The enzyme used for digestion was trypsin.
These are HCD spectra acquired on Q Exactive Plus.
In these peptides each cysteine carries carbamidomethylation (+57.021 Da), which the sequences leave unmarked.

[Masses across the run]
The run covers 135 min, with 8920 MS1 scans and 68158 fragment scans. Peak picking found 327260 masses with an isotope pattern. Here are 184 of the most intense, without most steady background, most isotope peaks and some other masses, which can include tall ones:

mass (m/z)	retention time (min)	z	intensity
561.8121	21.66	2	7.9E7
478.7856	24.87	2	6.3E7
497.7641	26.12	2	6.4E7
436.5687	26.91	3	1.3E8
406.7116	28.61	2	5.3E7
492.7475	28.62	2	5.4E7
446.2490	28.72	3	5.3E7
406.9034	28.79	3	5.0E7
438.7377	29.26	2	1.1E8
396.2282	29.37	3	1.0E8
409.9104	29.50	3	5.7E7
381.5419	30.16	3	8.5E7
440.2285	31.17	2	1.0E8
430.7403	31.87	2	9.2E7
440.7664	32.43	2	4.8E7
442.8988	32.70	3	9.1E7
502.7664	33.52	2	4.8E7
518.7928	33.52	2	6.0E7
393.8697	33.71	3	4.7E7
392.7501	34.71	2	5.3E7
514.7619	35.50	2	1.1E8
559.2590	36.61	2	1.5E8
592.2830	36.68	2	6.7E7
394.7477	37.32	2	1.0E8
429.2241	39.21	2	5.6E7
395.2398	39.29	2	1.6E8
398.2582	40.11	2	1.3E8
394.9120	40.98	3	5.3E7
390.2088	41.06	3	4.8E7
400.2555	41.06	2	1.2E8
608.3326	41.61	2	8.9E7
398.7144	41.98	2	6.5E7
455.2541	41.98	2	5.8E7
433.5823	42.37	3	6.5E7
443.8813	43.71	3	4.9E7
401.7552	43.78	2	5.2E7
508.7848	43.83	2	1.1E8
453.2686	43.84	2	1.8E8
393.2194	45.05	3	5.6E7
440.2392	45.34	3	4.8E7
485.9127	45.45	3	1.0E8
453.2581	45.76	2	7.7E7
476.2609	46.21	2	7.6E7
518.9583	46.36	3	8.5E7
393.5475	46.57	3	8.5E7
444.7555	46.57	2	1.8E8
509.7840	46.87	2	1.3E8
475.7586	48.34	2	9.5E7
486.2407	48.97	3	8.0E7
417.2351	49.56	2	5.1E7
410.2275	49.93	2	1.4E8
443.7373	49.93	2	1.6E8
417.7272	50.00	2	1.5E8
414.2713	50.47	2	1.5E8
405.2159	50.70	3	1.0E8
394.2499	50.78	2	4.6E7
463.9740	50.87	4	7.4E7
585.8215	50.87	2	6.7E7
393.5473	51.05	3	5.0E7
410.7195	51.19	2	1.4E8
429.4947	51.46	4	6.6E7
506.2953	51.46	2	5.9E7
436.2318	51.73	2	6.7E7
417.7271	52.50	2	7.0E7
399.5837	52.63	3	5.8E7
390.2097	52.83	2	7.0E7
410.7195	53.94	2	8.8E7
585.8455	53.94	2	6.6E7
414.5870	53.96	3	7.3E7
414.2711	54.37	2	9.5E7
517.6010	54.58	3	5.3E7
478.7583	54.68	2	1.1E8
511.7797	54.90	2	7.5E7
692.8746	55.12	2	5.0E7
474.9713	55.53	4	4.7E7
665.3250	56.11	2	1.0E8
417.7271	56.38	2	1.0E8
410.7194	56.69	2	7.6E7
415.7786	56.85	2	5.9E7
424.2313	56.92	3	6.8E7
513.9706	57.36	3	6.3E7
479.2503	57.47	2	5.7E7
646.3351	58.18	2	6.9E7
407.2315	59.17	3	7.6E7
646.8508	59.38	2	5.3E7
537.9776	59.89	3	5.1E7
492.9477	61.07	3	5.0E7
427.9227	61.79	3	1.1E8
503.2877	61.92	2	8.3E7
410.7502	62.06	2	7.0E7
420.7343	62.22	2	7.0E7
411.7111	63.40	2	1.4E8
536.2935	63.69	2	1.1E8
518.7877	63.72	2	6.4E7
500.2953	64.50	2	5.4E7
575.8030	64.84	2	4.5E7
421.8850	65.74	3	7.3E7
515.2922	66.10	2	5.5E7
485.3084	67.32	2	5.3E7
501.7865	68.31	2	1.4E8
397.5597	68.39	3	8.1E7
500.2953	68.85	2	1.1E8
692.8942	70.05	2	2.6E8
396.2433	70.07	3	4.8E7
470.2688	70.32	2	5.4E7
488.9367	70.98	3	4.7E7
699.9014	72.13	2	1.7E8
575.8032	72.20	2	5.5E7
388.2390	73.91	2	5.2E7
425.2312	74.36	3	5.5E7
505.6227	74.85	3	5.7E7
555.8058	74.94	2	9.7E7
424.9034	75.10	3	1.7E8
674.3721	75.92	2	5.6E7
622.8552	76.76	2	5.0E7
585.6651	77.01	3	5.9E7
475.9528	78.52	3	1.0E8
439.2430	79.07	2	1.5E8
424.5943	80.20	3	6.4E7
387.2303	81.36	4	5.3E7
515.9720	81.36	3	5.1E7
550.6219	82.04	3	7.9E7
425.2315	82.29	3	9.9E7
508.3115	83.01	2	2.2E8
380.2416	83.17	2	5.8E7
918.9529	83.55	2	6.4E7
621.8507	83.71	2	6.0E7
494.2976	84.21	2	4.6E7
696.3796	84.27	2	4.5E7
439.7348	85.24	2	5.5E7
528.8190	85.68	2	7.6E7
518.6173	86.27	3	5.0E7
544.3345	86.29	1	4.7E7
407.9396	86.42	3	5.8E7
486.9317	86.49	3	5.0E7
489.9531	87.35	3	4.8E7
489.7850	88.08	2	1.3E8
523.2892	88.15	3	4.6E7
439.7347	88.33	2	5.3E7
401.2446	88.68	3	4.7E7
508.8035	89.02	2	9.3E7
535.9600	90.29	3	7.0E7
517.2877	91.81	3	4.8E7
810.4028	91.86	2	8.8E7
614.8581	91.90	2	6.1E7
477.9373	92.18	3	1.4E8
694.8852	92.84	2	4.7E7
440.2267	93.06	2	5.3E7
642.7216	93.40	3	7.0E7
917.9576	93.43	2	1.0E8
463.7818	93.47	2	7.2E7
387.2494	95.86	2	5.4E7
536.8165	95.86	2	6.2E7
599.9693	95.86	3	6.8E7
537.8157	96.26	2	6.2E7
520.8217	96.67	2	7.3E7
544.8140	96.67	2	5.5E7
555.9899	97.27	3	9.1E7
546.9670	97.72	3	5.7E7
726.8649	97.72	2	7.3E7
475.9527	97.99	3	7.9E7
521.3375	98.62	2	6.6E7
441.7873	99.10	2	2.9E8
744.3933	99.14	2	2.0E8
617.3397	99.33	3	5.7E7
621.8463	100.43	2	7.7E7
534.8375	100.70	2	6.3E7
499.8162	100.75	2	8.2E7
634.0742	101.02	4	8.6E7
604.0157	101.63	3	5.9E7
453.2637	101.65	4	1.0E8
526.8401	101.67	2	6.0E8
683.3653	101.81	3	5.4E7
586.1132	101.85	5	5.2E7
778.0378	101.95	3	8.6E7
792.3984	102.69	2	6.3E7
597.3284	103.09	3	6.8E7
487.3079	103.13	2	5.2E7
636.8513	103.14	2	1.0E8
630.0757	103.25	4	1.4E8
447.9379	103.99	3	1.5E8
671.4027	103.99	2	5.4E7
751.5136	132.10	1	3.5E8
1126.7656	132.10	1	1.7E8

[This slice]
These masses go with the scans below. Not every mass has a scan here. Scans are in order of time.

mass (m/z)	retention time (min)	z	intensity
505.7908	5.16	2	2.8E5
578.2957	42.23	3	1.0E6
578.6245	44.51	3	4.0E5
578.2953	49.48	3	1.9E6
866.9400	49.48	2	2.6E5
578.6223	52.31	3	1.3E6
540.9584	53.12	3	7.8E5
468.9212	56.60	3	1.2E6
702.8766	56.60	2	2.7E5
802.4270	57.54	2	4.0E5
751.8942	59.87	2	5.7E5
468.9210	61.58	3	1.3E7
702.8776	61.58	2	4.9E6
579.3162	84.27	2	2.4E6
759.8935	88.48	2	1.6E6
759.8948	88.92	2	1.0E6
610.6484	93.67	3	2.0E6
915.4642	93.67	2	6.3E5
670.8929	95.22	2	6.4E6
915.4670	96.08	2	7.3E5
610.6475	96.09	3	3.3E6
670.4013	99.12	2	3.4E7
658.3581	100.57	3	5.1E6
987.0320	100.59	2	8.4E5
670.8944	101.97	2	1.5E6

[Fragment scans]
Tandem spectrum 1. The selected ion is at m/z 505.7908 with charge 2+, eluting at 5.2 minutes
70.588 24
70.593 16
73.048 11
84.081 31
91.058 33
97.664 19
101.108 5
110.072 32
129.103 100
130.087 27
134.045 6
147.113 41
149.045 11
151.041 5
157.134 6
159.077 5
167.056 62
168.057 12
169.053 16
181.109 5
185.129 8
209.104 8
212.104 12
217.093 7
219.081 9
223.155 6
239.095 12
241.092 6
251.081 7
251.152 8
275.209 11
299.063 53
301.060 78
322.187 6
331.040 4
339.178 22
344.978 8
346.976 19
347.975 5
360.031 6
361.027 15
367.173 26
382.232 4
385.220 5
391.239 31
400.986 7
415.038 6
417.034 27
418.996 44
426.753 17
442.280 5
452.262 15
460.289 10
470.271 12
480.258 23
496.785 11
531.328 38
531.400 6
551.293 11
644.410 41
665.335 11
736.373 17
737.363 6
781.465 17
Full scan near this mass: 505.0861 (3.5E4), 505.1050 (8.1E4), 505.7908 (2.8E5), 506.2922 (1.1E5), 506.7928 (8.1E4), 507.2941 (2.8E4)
Peptide: ASAHLAGGAKK
Conf.: 99%
Competing matches: -
Interpreted peaks: 129.10 is y1-H2O, 147.11 is y1, 644.41 is y7, 531.33 is y6, 110.07 is imm(H), 391.24 is y8^2, 84.08 is imm(K-NH3), 130.09 is y1-NH3, 367.17 is b4, 480.26 is b5, 339.18 is a4, 426.75 is y9^2, 736.37 is b9, 781.47 is y8, 452.26 is a5, 212.10 is b3-H2O, 470.27 is y10^2, 496.79 is precursor-H2O^2, 665.34 is b8, 275.21 is y2, 551.29 is b6, 460.29 is y5, 322.19 is AHL internal, 159.08 is b2, 101.11 is imm(K)

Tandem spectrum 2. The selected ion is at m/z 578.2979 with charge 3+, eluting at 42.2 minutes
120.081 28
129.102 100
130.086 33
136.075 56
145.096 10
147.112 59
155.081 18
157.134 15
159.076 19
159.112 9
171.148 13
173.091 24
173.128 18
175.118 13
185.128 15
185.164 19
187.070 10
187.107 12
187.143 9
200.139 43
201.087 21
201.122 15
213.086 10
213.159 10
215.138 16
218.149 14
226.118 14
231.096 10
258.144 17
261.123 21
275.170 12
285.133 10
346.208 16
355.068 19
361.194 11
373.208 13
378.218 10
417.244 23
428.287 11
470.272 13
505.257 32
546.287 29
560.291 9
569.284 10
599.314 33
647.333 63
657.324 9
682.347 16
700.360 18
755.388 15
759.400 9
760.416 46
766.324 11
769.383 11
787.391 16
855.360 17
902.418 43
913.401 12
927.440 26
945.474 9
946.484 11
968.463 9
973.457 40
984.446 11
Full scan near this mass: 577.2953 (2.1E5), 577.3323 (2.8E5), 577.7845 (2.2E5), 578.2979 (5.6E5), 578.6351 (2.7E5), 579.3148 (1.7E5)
Peptide: ARIEETSN(deam)ALTEAAQK
Conf.: 99%
Competing matches: -
Interpreted peaks: 129.10 is y1-H2O, 647.33 is y6, 147.11 is y1, 760.42 is y7, 902.42 is b8, 973.46 is b9, 599.31 is b5, 130.09 is y1-NH3, 546.29 is y5, 417.24 is y4, 700.36 is b6, 258.14 is y2-NH3, 346.21 is y3, 682.35 is b6-H2O, 787.39 is b7, 470.27 is b4, 275.17 is y2, 946.48 is y9, 769.38 is b7-H2O, 759.40 is a7

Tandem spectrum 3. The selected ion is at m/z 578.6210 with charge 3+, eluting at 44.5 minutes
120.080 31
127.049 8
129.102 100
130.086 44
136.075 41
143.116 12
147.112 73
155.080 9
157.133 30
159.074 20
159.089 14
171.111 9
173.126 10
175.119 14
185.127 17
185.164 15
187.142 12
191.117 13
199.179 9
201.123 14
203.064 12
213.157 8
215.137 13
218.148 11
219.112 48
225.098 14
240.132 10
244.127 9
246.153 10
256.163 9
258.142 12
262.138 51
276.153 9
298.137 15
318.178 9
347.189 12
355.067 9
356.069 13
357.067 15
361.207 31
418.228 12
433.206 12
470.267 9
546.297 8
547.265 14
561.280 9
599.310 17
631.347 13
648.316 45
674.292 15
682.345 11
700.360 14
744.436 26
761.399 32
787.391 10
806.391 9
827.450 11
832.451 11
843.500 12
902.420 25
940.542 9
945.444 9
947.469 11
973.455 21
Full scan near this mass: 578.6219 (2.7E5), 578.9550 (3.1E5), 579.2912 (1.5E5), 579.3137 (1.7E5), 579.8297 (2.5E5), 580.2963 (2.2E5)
Against scan 2, the neutral mass is about 0.97 Da heavier. Recurring here: that scan's b4, b5, b6, b7, b8, b9 and y1. Moved by the same mass: scan 2's y5 to 547.27, y6 to 648.32, y7 to 761.40, y9 to 947.47.
Peptide: ARIEETSN(deam)ALTEAAQ(deam)K
Conf.: 99%
Competing matches: -
Interpreted peaks: 129.10 is y1-H2O, 147.11 is y1, 648.32 is y6, 130.09 is y1-NH3, 761.40 is y7, 902.42 is b8, 973.46 is b9, 599.31 is b5, 547.27 is y5, 700.36 is b6, 258.14 is y2-H2O, 418.23 is y4, 347.19 is y3, 682.35 is b6-H2O, 947.47 is y9, 832.45 is y8, 787.39 is b7, 470.27 is b4, 276.15 is y2

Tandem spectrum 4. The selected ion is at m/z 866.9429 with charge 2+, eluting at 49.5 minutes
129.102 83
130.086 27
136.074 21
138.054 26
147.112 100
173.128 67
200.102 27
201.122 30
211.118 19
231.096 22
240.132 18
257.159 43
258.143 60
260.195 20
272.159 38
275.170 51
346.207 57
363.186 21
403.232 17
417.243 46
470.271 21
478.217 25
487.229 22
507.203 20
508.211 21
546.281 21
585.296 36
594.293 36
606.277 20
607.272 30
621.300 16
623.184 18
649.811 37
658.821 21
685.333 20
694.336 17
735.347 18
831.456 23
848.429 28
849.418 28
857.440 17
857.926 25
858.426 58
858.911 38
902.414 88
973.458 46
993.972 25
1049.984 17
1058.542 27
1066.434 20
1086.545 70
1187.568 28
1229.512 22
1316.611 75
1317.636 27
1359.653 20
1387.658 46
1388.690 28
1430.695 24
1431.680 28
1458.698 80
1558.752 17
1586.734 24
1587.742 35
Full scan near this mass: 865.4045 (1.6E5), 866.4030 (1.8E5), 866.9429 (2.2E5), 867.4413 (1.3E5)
Same neutral mass as scan 2, in a different charge state, but 7 min later. Recurring here: scan 2's b4, b8, b9, y1, y2, y3, y4 and y5.
Peptide: ARIEETSN(deam)ALTEAAQK
Conf.: 95%
Competing matches: -
Interpreted peaks: 147.11 is y1, 902.41 is b8, 129.10 is y1-H2O, 1458.70 is b14, 1316.61 is b12, 1086.55 is b10, 258.14 is y2-NH3, 858.43 is precursor-NH3^2, 346.21 is y3, 275.17 is y2, 417.24 is y4, 1387.66 is b13, 973.46 is b9, 257.16 is y2-H2O, 649.81 is b12-H2O^2, 594.29 is b11^2, 585.30 is b11-H2O^2, 1587.74 is b15+i, 1187.57 is b11, 130.09 is y1-NH3, 1058.54 is a10, 200.10 is AQ internal, 857.93 is precursor-H2O^2, 478.22 is b9-H2O^2, 1430.70 is a14, 1586.73 is b15, 831.46 is y8, 487.23 is b9^2, 231.10 is ET internal, 470.27 is b4, 658.82 is b12^2, 546.28 is y5, 685.33 is b13-H2O^2, 211.12 is b2-NH3, 1558.75 is a15, 694.34 is b13^2

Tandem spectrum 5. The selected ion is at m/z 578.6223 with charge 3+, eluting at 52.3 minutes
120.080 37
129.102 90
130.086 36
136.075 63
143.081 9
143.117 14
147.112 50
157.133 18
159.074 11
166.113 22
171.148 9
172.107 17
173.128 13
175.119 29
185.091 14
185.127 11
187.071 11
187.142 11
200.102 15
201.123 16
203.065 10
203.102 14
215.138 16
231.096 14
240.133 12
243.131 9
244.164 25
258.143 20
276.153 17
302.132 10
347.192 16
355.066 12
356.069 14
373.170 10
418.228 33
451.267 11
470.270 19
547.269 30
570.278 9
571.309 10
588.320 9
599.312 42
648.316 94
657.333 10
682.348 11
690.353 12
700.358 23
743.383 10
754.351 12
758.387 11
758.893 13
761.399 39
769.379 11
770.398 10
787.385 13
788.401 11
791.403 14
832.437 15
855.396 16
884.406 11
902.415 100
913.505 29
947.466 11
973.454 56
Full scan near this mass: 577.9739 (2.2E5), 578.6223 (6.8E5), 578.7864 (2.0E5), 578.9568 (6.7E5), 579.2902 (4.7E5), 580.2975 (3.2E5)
The same precursor as scan 3, but 8 min later. The peaks in common include scan 3's y2, y3, y4, y5, y6, y7, y8 and y9.
Peptide: ARIEETSN(deam)ALTEAAQ(deam)K
Conf.: 99%
Competing matches: -
Interpreted peaks: 902.42 is b8, 648.32 is y6, 129.10 is y1-H2O, 973.45 is b9, 147.11 is y1, 599.31 is b5, 761.40 is y7, 130.09 is y1-NH3, 418.23 is y4, 547.27 is y5, 700.36 is b6, 258.14 is y2-H2O, 470.27 is b4, 157.13 is AL-CO internal, 276.15 is y2, 347.19 is y3, 215.14 is LT internal, 832.44 is y8, 231.10 is ET internal, 203.10 is ET-CO internal, 787.39 is b7, 187.07 is N(deam)A internal, 769.38 is b7-H2O, 159.07 is N(deam)A-CO internal, 682.35 is b6-H2O, 187.14 is LT-CO internal, 947.47 is y9, 185.13 is AL internal, 884.41 is b8-H2O, 743.38 is y7-H2O, 302.13 is TEA internal, 203.07 is SN(deam) internal, 373.17 is TEAA internal, 143.08 is AA internal, 243.13 is IE internal

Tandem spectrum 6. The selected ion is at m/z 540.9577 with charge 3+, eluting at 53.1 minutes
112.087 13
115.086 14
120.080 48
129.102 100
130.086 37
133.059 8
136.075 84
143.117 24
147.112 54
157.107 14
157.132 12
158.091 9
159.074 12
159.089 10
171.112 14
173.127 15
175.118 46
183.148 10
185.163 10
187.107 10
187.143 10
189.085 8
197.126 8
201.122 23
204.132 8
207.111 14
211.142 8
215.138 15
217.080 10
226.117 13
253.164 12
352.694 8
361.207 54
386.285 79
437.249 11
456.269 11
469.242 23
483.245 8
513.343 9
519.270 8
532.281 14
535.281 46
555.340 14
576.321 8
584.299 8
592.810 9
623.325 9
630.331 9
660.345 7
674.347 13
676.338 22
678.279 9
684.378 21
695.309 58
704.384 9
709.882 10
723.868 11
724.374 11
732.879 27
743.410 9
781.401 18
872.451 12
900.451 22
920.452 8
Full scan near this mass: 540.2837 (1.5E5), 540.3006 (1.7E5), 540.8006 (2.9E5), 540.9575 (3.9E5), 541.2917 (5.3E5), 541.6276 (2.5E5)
Peptide: RLWVESEQRYVR
Conf.: 99%
Competing matches: -
Interpreted peaks: 136.08 is imm(Y), 361.21 is y5^2, 535.28 is precursor-NH3^3, 175.12 is y1, 732.88 is y11^2, 469.24 is y7^2, 676.34 is y10^2, 900.45 is b7, 684.38 is b5, 157.11 is y1-H2O, 555.34 is b4, 112.09 is imm(R-NH3), 253.16 is b2-NH3, 724.37 is b11^2+i, 437.25 is y3, 723.87 is b11^2, 456.27 is b3, 159.09 is imm(W), 704.38 is y5-NH3, 592.81 is b9^2, 158.09 is y1-NH3, 352.69 is y5-NH3^2, 920.45 is y7-NH3, 576.32 is y4-NH3, 584.30 is b9-NH3^2

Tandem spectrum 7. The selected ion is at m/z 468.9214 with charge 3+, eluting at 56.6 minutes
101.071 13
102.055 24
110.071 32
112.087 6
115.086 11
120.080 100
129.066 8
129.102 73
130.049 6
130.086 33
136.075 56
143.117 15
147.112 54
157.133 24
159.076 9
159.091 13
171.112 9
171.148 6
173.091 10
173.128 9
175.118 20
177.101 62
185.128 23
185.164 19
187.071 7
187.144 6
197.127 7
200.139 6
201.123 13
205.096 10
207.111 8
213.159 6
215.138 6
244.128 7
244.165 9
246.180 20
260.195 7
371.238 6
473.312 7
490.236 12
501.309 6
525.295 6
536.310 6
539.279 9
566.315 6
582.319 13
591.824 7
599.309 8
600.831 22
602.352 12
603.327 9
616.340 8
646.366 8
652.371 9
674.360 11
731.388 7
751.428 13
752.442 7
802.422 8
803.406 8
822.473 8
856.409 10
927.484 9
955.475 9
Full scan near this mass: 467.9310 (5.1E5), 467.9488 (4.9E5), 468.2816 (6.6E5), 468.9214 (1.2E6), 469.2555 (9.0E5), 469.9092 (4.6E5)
Peptide: GFERIAEEGAVVK
Conf.: 99%
Competing matches: -
Interpreted peaks: 120.08 is imm(F), 129.10 is y1-H2O, 177.10 is a2, 147.11 is y1, 130.09 is y1-NH3, 102.06 is imm(E), 157.13 is IA-CO internal, 185.13 is IA internal, 600.83 is y11^2, 246.18 is y2, 143.12 is AV-CO internal, 101.07 is GA-CO internal, 602.35 is y6, 490.24 is b4, 674.36 is b6, 205.10 is b2, 159.08 is EG-CO internal, 171.11 is AV internal, 603.33 is b5, 173.13 is y3^2, 646.37 is a6, 802.42 is y8, 129.07 is GA internal, 803.41 is b7, 731.39 is y7, 187.07 is EG internal, 473.31 is y5, 591.82 is y11-H2O^2, 112.09 is imm(R-NH3), 536.31 is y10^2

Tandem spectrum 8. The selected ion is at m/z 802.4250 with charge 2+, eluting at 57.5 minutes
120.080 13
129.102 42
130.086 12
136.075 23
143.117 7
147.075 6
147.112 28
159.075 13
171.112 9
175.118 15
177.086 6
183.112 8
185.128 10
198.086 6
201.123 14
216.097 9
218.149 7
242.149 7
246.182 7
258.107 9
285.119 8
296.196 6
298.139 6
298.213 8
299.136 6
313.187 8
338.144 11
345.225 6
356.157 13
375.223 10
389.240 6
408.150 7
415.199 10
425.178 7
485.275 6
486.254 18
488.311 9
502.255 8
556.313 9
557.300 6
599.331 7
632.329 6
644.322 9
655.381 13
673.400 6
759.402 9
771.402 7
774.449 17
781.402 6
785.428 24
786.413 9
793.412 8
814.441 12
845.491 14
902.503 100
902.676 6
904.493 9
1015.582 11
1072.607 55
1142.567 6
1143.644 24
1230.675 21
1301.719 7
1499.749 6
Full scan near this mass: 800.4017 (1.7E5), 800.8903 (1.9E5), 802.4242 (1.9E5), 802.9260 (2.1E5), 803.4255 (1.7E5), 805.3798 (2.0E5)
Peptide: GTGSASAGIGATSGAIVAR
Conf.: 99%
Competing matches: -
Interpreted peaks: 902.50 is y10, 1072.61 is y12, 1143.64 is y13, 1230.68 is y14, 774.45 is y8, 175.12 is y1, 845.49 is y9, 356.16 is b5-H2O, 655.38 is y7-H2O, 159.08 is b2, 1015.58 is y11, 185.13 is AI internal, 171.11 is GI internal, 216.10 is b3, 285.12 is b4-H2O, 793.41 is precursor-H2O^2, 1301.72 is y15, 242.15 is AGI internal, 143.12 is GI-CO internal, 673.40 is y7, 198.09 is b3-H2O, 345.23 is y3

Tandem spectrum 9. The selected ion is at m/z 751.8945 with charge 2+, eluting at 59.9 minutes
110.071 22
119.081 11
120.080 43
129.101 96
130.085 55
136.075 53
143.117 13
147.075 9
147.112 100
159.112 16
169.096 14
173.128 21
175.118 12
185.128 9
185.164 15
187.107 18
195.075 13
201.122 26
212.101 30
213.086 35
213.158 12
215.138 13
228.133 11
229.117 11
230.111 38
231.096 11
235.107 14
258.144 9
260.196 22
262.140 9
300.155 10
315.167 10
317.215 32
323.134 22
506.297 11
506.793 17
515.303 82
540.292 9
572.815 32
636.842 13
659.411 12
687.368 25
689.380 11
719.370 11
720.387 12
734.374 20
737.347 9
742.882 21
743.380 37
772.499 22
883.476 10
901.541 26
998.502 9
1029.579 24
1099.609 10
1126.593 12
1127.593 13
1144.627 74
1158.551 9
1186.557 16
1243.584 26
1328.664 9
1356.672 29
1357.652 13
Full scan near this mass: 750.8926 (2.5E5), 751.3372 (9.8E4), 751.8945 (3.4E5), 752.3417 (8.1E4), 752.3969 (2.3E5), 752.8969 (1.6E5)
Peptide: (ac)-STQDQELRSVGLK
Conf.: 99%
Competing matches: -
Interpreted peaks: 147.11 is y1, 129.10 is y1-H2O, 515.30 is y9^2, 1144.63 is y10, 130.09 is y1-NH3, 230.11 is TQ internal, 743.38 is precursor-NH3^2, 213.09 is b2-H2O, 317.22 is y3, 572.82 is y10^2, 212.10 is TQ-H2O internal, 1356.67 is b12, 901.54 is y8, 1243.58 is b11, 687.37 is y12^2, 772.50 is y7, 260.20 is y2, 742.88 is precursor-H2O^2, 187.11 is SV internal, 506.79 is y9-NH3^2, 159.11 is SV-CO internal, 1186.56 is b10, 169.10 is SV-H2O internal, 636.84 is y11^2, 1127.59 is y10-NH3, 659.41 is y6, 506.30 is y9-H2O^2, 231.10 is b2, 1328.66 is a12

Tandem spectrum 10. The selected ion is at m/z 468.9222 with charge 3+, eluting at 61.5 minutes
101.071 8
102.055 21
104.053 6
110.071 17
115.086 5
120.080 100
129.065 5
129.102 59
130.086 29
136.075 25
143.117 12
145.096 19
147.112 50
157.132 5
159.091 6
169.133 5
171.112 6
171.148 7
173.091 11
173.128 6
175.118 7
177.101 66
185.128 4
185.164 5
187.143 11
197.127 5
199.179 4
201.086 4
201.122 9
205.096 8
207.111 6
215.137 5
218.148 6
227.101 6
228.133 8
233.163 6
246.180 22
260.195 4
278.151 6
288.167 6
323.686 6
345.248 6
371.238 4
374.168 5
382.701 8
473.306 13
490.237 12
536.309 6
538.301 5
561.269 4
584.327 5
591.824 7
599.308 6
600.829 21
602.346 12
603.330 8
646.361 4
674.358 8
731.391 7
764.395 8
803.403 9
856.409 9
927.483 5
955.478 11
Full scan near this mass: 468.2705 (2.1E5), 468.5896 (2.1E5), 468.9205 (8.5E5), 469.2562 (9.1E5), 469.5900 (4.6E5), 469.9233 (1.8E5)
The same precursor as scan 7, but 5 min later. The peaks in common include scan 7's y1, y2, y3^2, y5, y6, y7, y10^2 and y11^2.
Peptide: GFERIAEEGAVVK
Conf.: 99%
Competing matches: -
Interpreted peaks: 120.08 is imm(F), 177.10 is a2, 129.10 is y1-H2O, 147.11 is y1, 130.09 is y1-NH3, 246.18 is y2, 600.83 is y11^2, 102.06 is imm(E), 473.31 is y5, 602.35 is y6, 490.24 is b4, 143.12 is AV-CO internal, 173.09 is AE-CO internal, 803.40 is b7, 674.36 is b6, 101.07 is GA-CO internal, 205.10 is b2, 228.13 is GAV internal, 591.82 is y11-H2O^2, 731.39 is y7, 171.11 is AV internal, 173.13 is y3^2, 536.31 is y10^2, 345.25 is y3, 157.13 is IA-CO internal, 129.07 is GA internal, 646.36 is a6, 185.13 is IA internal, 201.09 is AE internal

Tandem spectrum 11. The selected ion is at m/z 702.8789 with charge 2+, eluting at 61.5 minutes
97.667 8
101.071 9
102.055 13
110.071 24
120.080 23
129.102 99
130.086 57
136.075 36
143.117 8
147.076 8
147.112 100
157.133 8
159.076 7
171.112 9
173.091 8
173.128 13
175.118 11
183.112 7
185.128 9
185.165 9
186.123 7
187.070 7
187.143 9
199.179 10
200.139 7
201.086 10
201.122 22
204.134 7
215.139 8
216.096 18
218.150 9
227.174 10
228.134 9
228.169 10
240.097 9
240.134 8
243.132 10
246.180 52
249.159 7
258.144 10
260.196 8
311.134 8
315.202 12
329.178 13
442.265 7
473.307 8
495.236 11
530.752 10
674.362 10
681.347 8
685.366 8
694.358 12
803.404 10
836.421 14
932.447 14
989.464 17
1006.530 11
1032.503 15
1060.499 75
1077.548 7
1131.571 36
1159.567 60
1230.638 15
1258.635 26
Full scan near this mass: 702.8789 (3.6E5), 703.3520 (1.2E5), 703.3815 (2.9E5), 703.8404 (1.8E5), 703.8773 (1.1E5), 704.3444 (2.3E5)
Same neutral mass as scan 7, at another charge, but 5 min later. Shared peaks include that scan's b6, b7, y1, y2 and y5.
Peptide: GFERIAEEGAVVK
Conf.: 99%
Competing matches: -
Interpreted peaks: 147.11 is y1, 129.10 is y1-H2O, 1060.50 is b10, 1159.57 is b11, 130.09 is y1-NH3, 246.18 is y2, 1131.57 is a11, 1258.64 is b12, 120.08 is imm(F), 989.46 is b9, 1230.64 is a12, 1032.50 is a10, 932.45 is b8, 102.06 is imm(E), 694.36 is precursor-NH3^2, 495.24 is b9^2, 803.40 is b7, 674.36 is b6, 228.17 is y2-H2O, 530.75 is b10^2, 201.09 is AE internal, 228.13 is GAV internal, 185.13 is IA internal, 171.11 is AV internal, 143.12 is AV-CO internal, 473.31 is y5, 173.09 is AE-CO internal, 157.13 is IA-CO internal, 159.08 is EG-CO internal, 187.07 is EG internal

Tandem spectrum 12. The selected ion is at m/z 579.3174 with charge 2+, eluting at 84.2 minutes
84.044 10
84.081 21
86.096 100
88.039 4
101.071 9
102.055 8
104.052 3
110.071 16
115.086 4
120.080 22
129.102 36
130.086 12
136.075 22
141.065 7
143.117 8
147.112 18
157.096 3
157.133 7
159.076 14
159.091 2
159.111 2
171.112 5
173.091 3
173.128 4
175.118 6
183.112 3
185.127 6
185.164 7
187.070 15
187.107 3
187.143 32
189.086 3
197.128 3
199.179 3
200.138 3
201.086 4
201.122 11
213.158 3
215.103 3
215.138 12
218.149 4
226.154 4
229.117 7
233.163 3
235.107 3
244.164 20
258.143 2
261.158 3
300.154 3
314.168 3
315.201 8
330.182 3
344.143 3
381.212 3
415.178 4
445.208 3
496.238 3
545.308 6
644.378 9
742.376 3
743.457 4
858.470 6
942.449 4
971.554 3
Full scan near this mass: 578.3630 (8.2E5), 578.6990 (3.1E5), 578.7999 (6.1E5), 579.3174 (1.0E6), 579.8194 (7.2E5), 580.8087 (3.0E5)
Peptide: ADIDVVMVAPK
Conf.: 70%
Competing matches: ADLDVVMVAPK (confidence 30%)
Interpreted peaks for the leading candidate: 86.10 is imm(L/I), 129.10 is y1-H2O, 84.08 is imm(K-NH3), 244.16 is y2, 147.11 is y1, 187.07 is b2, 159.08 is a2, 130.09 is y1-NH3, 644.38 is y6, 315.20 is y3, 858.47 is y8, 545.31 is y5, 226.15 is y2-H2O, 415.18 is b4, 88.04 is imm(D), 104.05 is imm(M), 344.14 is DID internal, 330.18 is VVM internal, 445.21 is DVVM internal, 314.17 is DVV internal, 300.15 is b3, 971.55 is y9, 496.24 is b5-H2O

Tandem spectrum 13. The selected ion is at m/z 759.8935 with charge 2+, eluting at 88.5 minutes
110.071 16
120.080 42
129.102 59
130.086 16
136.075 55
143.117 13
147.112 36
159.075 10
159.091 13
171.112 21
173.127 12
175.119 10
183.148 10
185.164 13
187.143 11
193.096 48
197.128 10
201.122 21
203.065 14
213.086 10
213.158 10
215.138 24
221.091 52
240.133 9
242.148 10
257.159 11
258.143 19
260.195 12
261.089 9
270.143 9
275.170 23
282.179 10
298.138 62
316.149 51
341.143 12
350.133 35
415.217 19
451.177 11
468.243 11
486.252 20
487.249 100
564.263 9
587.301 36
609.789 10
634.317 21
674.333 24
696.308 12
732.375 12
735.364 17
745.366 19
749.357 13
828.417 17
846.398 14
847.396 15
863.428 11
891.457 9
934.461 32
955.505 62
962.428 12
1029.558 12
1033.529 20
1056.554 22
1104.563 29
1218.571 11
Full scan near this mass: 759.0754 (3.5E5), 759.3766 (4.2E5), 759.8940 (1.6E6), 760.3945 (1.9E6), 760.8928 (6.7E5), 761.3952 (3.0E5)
Peptide: DSLVAVAQTFPN(deam)QK
Conf.: 98%
Competing matches: -
Interpreted peaks: 487.25 is y4, 298.14 is b3-H2O, 129.10 is y1-H2O, 316.15 is b3, 120.08 is imm(F), 147.11 is y1, 934.46 is y8, 1104.56 is y10, 275.17 is y2, 634.32 is y5, 486.25 is b5, 1033.53 is y9, 258.14 is y2-NH3, 415.22 is b4, 735.36 is y6, 130.09 is y1-NH3, 847.40 is y7-NH3+i, 203.07 is b2, 846.40 is y7-NH3, 341.14 is PN(deam)Q internal, 468.24 is b5-H2O, 257.16 is y2-H2O, 863.43 is y7, 242.15 is AVA internal

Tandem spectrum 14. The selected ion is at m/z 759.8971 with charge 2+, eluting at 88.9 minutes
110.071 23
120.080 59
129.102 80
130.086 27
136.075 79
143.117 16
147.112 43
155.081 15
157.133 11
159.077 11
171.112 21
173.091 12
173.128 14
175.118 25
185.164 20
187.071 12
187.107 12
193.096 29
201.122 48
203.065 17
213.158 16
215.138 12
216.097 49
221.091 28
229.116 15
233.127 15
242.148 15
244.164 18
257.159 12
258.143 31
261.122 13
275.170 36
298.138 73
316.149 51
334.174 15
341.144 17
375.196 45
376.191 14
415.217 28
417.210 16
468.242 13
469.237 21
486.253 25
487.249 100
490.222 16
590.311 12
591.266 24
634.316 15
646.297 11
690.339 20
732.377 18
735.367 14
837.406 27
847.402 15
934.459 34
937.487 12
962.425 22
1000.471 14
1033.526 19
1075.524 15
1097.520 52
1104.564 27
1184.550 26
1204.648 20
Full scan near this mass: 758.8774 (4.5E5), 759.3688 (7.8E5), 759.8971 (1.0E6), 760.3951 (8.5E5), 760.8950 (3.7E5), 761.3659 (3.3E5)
Same precursor as scan 13 and at about the same time. Shared peaks include scan 13's y1, y2, y4, y5, y6, y8, y9 and y10.
Peptide: DSLVAVAQTFPN(deam)QK
Conf.: 99%
Competing matches: -
Interpreted peaks: 487.25 is y4, 129.10 is y1-H2O, 298.14 is b3-H2O, 120.08 is imm(F), 316.15 is b3, 147.11 is y1, 275.17 is y2, 934.46 is y8, 258.14 is y2-NH3, 415.22 is b4, 1104.56 is y10, 130.09 is y1-NH3, 486.25 is b5, 469.24 is y4-H2O, 1033.53 is y9, 203.07 is b2, 341.14 is PN(deam)Q internal, 634.32 is y5, 242.15 is AVA internal, 735.37 is y6, 468.24 is b5-H2O, 257.16 is y2-H2O

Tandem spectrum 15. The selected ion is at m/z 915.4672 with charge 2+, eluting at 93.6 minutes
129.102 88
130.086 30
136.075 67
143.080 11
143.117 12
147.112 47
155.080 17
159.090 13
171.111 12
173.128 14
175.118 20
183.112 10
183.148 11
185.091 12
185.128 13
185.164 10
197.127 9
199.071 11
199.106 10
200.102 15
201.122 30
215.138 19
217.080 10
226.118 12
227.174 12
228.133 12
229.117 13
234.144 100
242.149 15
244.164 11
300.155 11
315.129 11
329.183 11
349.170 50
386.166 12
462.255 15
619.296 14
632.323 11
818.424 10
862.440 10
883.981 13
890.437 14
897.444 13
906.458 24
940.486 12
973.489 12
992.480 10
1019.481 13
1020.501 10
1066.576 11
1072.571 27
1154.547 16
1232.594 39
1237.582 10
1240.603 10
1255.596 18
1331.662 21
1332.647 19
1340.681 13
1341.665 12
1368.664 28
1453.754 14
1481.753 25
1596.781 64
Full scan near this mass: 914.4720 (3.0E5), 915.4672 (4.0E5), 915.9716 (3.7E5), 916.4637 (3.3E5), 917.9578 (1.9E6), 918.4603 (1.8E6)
Peptide: ESREFQITYTLLDSK
Conf.: 99%
Competing matches: -
Interpreted peaks: 234.14 is y2, 129.10 is y1-H2O, 136.08 is imm(Y), 1596.78 is b13, 349.17 is y3, 147.11 is y1, 201.12 is LD-CO internal, 130.09 is y1-NH3, 1368.66 is b11, 1481.75 is b12, 906.46 is precursor-H2O^2, 215.14 is IT internal, 1255.60 is b10, 1154.55 is b9, 462.26 is y4, 242.15 is QI internal, 890.44 is b7, 619.30 is b10-H2O^2, 1453.75 is a12, 1340.68 is a11, 229.12 is LD internal, 227.17 is LL internal, 940.49 is y8, 199.07 is b2-H2O, 217.08 is b2, 862.44 is a7, 1237.58 is b10-H2O, 197.13 is IT-H2O internal

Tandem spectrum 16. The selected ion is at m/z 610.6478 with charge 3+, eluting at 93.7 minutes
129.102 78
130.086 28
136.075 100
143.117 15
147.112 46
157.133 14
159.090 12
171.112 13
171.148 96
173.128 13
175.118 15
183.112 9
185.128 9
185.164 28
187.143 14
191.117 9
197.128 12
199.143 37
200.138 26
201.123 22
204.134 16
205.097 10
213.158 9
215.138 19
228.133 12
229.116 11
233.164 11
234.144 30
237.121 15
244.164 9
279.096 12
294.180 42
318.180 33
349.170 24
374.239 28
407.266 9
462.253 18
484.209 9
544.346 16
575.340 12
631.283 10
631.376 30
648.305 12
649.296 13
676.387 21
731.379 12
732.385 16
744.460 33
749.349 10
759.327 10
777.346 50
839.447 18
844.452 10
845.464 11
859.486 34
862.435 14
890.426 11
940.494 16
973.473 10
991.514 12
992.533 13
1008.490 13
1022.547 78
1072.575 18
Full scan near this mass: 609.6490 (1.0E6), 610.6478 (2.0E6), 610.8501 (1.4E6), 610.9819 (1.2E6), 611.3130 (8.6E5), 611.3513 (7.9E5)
The same neutral mass as scan 15, at another charge and at about the same time. Recurring here: scan 15's b7, y1, y2, y3, y4 and y8.
Peptide: ESREFQITYTLLDSK
Conf.: 99%
Competing matches: -
Interpreted peaks: 136.08 is imm(Y), 129.10 is y1-H2O, 777.35 is b6, 147.11 is y1, 234.14 is y2, 130.09 is y1-NH3, 349.17 is y3, 676.39 is y6, 839.45 is y7, 462.25 is y4, 732.39 is b12-H2O^2, 940.49 is y8, 862.44 is a7, 649.30 is b5, 575.34 is y5, 890.43 is b7, 973.47 is b8-H2O, 759.33 is b6-H2O, 631.28 is b5-H2O, 749.35 is a6, 484.21 is b4-H2O

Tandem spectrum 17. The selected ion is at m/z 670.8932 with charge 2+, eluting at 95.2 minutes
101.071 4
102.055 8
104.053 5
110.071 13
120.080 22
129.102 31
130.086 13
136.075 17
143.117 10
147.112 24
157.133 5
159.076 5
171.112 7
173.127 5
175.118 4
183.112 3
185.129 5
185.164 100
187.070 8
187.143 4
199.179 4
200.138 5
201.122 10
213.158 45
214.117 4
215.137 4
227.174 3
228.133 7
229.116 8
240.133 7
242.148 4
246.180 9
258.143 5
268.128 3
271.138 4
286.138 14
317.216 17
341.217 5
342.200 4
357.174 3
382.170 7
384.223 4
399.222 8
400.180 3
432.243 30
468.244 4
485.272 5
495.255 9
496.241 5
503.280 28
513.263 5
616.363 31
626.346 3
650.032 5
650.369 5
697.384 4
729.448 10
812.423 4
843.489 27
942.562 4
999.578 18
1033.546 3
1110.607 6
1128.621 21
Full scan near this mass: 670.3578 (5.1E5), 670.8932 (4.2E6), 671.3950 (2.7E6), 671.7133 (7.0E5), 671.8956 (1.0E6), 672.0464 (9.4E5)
Peptide: LVEGVNILAN(deam)AVK
Conf.: 99%
Competing matches: -
Interpreted peaks: 185.16 is a2, 213.16 is b2, 616.36 is y6, 129.10 is y1-H2O, 432.24 is y4, 503.28 is y5, 843.49 is y8, 147.11 is y1, 1128.62 is y11, 999.58 is y10, 317.22 is y3, 286.14 is VEG internal, 130.09 is y1-NH3, 143.12 is AV-CO internal, 201.12 is VE-CO internal, 729.45 is y7, 246.18 is y2, 399.22 is b4, 187.07 is EG internal, 229.12 is VE internal, 102.06 is imm(E), 228.13 is NI internal, 171.11 is AV internal, 1110.61 is y11-H2O, 341.22 is NIL internal, 200.14 is NI-CO internal, 157.13 is LA-CO internal, 159.08 is EG-CO internal, 185.13 is LA internal, 199.18 is IL-CO internal, 271.14 is GVN internal, 942.56 is y9, 384.22 is GVNI internal, 342.20 is b3, 214.12 is VN internal, 227.17 is IL internal, 357.17 is AN(deam)AV internal, 400.18 is EGVN internal, 268.13 is VEG-H2O internal

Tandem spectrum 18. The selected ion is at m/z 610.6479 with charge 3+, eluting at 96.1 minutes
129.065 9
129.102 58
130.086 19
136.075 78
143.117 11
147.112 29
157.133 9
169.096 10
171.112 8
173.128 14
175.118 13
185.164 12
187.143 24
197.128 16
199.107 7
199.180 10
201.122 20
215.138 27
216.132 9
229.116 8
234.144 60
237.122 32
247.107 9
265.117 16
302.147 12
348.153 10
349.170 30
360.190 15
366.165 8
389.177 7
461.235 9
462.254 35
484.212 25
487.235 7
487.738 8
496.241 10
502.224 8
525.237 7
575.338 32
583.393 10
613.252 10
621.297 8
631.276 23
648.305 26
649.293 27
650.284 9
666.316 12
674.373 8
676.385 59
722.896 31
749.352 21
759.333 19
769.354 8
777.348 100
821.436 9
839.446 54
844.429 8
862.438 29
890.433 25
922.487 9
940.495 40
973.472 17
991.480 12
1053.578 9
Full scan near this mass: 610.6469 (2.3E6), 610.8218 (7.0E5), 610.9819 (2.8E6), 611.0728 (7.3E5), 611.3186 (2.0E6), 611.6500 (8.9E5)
Same precursor as scan 16, but 2 min later. Recurring here: that scan's y1, y2, y3, y4, y5, y6, y7 and y8.
Peptide: ESREFQITYTLLDSK
Conf.: 99%
Competing matches: -
Interpreted peaks: 777.35 is b6, 136.08 is imm(Y), 234.14 is y2, 676.39 is y6, 129.10 is y1-H2O, 839.45 is y7, 940.50 is y8, 462.25 is y4, 575.34 is y5, 237.12 is TY-CO internal, 349.17 is y3, 147.11 is y1, 862.44 is a7, 215.14 is IT internal, 649.29 is b5, 890.43 is b7, 484.21 is b4-H2O, 187.14 is IT-CO internal, 631.28 is b5-H2O, 749.35 is a6, 201.12 is LD-CO internal, 759.33 is b6-H2O, 130.09 is y1-NH3, 973.47 is b8-H2O, 197.13 is IT-H2O internal, 265.12 is TY internal, 991.48 is b8, 348.15 is TYT-H2O internal, 496.24 is b8^2, 216.13 is y2-H2O, 247.11 is TY-H2O internal, 1053.58 is y9, 821.44 is y7-H2O, 922.49 is y8-H2O, 366.17 is TYT internal, 229.12 is LD internal, 487.74 is b8-H2O^2+i, 621.30 is a5, 502.22 is b4, 487.24 is b8-H2O^2, 389.18 is b6^2

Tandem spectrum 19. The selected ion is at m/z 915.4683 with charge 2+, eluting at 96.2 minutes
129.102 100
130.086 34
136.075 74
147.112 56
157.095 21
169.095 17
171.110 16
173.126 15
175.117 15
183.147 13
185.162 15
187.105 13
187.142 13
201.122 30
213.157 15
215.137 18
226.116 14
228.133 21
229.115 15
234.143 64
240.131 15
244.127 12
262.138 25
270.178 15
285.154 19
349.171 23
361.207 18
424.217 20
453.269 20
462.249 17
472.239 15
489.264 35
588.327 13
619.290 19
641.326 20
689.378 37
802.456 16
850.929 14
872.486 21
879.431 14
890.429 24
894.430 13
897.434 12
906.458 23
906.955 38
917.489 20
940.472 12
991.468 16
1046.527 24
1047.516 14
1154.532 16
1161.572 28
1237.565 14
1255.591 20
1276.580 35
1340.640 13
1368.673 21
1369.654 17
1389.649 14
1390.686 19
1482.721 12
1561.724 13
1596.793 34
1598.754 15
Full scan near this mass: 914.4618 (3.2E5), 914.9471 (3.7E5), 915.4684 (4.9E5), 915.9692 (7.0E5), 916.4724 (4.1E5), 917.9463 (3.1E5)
The same neutral mass as scan 18, at another charge and at about the same time. The peaks in common include scan 18's b7, b8, y1, y2, y3 and y4.
Peptide: ESREFQITYTLLDSK
Conf.: 99%
Competing matches: -
Interpreted peaks: 129.10 is y1-H2O, 136.08 is imm(Y), 234.14 is y2, 147.11 is y1, 906.96 is precursor-NH3^2, 1596.79 is b13, 130.09 is y1-NH3, 890.43 is b7, 349.17 is y3, 906.46 is precursor-H2O^2, 1368.67 is b11, 1255.59 is b10, 619.29 is b10-H2O^2, 462.25 is y4, 1154.53 is b9, 991.47 is b8, 1237.57 is b10-H2O, 850.93 is y14^2

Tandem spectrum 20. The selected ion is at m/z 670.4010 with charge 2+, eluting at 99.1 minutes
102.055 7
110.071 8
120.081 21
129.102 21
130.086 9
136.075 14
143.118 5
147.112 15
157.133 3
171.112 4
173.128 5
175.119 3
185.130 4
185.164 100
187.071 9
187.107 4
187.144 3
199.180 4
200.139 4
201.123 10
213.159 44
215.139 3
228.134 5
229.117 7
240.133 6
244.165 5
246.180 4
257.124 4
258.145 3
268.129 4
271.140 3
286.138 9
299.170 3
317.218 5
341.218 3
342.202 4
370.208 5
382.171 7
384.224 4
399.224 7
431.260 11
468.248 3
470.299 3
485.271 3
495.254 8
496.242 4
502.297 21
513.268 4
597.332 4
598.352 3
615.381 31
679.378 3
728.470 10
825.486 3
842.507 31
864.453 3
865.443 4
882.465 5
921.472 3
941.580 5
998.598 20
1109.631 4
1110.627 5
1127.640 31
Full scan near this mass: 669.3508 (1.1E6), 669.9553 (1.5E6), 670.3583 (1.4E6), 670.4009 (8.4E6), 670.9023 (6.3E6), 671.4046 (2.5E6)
Against scan 17, this peptide measures about 0.98 Da lighter. Recurring here: that scan's b2, b3, b4, y1, y2 and y3. Shifted by that mass: scan 17's y4 to 431.26, y5 to 502.30, y6 to 615.38, y7 to 728.47, y8 to 842.51.
Peptide: LVEGVNILANAVK
Conf.: 99%
Competing matches: -
Interpreted peaks: 185.16 is a2, 213.16 is b2, 842.51 is y8, 615.38 is y6, 1127.64 is y11, 502.30 is y5, 129.10 is y1-H2O, 998.60 is y10, 147.11 is y1, 431.26 is y4, 728.47 is y7, 201.12 is VE-CO internal, 286.14 is VEG internal, 187.07 is EG internal, 130.09 is y1-NH3, 102.06 is imm(E), 399.22 is b4, 229.12 is VE internal, 228.13 is NI internal, 370.21 is LANA internal, 1110.63 is y11-H2O+i, 143.12 is AV-CO internal, 317.22 is y3, 941.58 is y9, 342.20 is b3, 200.14 is NI-CO internal, 246.18 is y2, 1109.63 is y11-H2O, 268.13 is VEG-H2O internal, 257.12 is ANA internal, 185.13 is LA internal, 171.11 is AV internal, 384.22 is GVNI internal, 157.13 is LA-CO internal, 341.22 is NIL internal, 271.14 is GVN internal, 598.35 is y6-NH3, 825.49 is y8-NH3, 485.27 is y5-NH3, 299.17 is LAN internal

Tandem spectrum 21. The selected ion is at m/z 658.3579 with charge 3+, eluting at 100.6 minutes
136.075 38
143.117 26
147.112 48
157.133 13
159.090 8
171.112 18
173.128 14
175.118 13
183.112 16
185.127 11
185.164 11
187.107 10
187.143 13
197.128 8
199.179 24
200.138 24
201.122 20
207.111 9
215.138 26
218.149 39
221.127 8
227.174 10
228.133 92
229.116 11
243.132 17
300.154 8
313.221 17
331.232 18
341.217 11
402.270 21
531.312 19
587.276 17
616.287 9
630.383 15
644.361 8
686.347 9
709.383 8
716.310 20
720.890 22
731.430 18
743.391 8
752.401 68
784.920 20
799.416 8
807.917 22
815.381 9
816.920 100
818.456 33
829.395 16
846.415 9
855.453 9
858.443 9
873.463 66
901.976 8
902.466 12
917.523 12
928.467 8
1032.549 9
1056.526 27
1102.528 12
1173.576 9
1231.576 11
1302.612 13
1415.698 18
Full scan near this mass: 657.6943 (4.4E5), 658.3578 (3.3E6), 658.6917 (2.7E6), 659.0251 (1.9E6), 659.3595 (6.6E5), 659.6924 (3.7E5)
Peptide: GGLLESERVDVSTVEALAK
Conf.: 99%
Competing matches: -
Interpreted peaks: 816.92 is y15^2, 228.13 is b3, 752.40 is y14^2, 873.46 is y16^2, 147.11 is y1, 218.15 is y2, 818.46 is y8, 1056.53 is b10, 143.12 is GL-CO internal, 215.14 is LE-CO internal, 200.14 is a3, 199.18 is LL-CO internal, 807.92 is y15-H2O^2, 402.27 is y4, 201.12 is y2-NH3, 531.31 is y5, 731.43 is y7, 171.11 is GL internal, 331.23 is y3, 243.13 is LE internal, 313.22 is y3-H2O, 630.38 is y6, 157.13 is AL-CO internal, 917.52 is y9, 185.13 is AL internal, 341.22 is b4, 229.12 is VE internal, 187.11 is VS internal, 227.17 is LL internal, 1032.55 is y10, 743.39 is y14-H2O^2, 300.15 is VEA internal, 644.36 is y12^2

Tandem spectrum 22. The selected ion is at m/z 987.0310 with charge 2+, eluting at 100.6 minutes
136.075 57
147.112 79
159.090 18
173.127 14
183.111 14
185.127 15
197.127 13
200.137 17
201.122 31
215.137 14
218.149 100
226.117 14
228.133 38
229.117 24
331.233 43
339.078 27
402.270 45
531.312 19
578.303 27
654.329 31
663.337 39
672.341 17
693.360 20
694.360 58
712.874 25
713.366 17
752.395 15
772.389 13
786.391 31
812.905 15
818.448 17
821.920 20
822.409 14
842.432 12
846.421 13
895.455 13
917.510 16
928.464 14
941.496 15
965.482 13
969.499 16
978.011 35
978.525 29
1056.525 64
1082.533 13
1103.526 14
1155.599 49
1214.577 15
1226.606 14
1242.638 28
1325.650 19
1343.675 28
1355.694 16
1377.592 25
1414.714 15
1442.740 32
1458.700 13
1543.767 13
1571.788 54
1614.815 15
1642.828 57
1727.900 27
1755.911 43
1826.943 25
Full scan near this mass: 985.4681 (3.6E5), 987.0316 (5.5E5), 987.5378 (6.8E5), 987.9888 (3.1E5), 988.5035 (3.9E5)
The same neutral mass as scan 21, in a different charge state and at about the same time. The peaks in common include that scan's b10, y1, y2, y3, y4, y5, y8 and y14^2.
Peptide: GGLLESERVDVSTVEALAK
Conf.: 99%
Competing matches: -
Interpreted peaks: 218.15 is y2, 147.11 is y1, 1056.53 is b10, 1642.83 is b16, 1571.79 is b15, 1155.60 is b11, 402.27 is y4, 331.23 is y3, 1755.91 is b17, 663.34 is b13-H2O^2, 228.13 is b3, 978.01 is precursor-H2O^2, 1442.74 is b14, 786.39 is b15^2, 201.12 is y2-NH3, 978.53 is precursor-NH3^2, 1343.68 is b13, 1242.64 is b12, 1727.90 is y16-H2O, 578.30 is b11^2, 712.87 is b14-H2O^2, 1826.94 is b18, 229.12 is VE internal, 821.92 is b16^2, 531.31 is y5, 1325.65 is b13-H2O, 713.37 is b14-NH3^2, 200.14 is a3, 818.45 is y8, 672.34 is b13^2, 752.40 is y14^2, 185.13 is AL internal, 812.91 is b16-H2O^2, 1614.82 is y15-H2O, 941.50 is b9, 842.43 is b8

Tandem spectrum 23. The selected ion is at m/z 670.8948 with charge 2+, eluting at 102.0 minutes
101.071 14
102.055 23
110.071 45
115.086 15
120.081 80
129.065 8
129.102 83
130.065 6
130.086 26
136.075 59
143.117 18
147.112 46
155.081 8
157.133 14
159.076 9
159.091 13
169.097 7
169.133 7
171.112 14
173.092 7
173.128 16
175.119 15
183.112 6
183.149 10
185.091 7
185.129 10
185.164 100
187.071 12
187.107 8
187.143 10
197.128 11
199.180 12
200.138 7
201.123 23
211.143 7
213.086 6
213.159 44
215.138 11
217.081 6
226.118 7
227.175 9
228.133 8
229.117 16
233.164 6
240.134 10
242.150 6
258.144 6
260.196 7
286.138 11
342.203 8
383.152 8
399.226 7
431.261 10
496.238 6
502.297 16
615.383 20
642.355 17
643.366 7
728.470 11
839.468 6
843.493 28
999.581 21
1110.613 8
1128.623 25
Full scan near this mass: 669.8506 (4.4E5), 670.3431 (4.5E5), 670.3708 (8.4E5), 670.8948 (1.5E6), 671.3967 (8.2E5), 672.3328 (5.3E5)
The same precursor as scan 17, but 7 min later. A modification may sit on another residue here, which would move the fragments between the two sites. Recurring here: that scan's b2, b3, b4, y1, y8, y10 and y11.
Peptide: LVEGVN(deam)ILANAVK
Conf.: 99%
Competing matches: -
Interpreted peaks: 185.16 is a2, 129.10 is y1-H2O, 147.11 is y1, 213.16 is b2, 843.49 is y8, 130.09 is y1-NH3, 1128.62 is y11, 102.06 is imm(E), 999.58 is y10, 615.38 is y6, 502.30 is y5, 286.14 is VEG internal, 728.47 is y7, 431.26 is y4, 342.20 is b3, 1110.61 is y11-H2O, 399.23 is b4

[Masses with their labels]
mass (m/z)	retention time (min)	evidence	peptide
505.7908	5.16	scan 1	ASAHLAGGAKK
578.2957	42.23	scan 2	ARIEETSN(deam)ALTEAAQK
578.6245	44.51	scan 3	ARIEETSN(deam)ALTEAAQ(deam)K
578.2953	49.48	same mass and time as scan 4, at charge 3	ARIEETSN(deam)ALTEAAQK
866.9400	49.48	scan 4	ARIEETSN(deam)ALTEAAQK
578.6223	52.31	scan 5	ARIEETSN(deam)ALTEAAQ(deam)K
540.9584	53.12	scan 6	RLWVESEQRYVR
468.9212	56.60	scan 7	GFERIAEEGAVVK
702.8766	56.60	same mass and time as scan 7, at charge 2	GFERIAEEGAVVK
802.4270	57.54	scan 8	GTGSASAGIGATSGAIVAR
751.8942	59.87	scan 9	(ac)-STQDQELRSVGLK
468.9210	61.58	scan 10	GFERIAEEGAVVK
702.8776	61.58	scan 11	GFERIAEEGAVVK
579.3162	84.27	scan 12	ADIDVVMVAPK (I or L uncertain)
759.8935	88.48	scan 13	DSLVAVAQTFPN(deam)QK
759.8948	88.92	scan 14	DSLVAVAQTFPN(deam)QK
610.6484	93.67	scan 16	ESREFQITYTLLDSK
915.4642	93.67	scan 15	ESREFQITYTLLDSK
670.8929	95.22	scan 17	LVEGVNILAN(deam)AVK
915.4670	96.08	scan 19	ESREFQITYTLLDSK
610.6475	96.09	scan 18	ESREFQITYTLLDSK
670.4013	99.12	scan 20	LVEGVNILANAVK
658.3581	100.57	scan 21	GGLLESERVDVSTVEALAK
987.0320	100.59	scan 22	GGLLESERVDVSTVEALAK
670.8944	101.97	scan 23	LVEGVN(deam)ILANAVK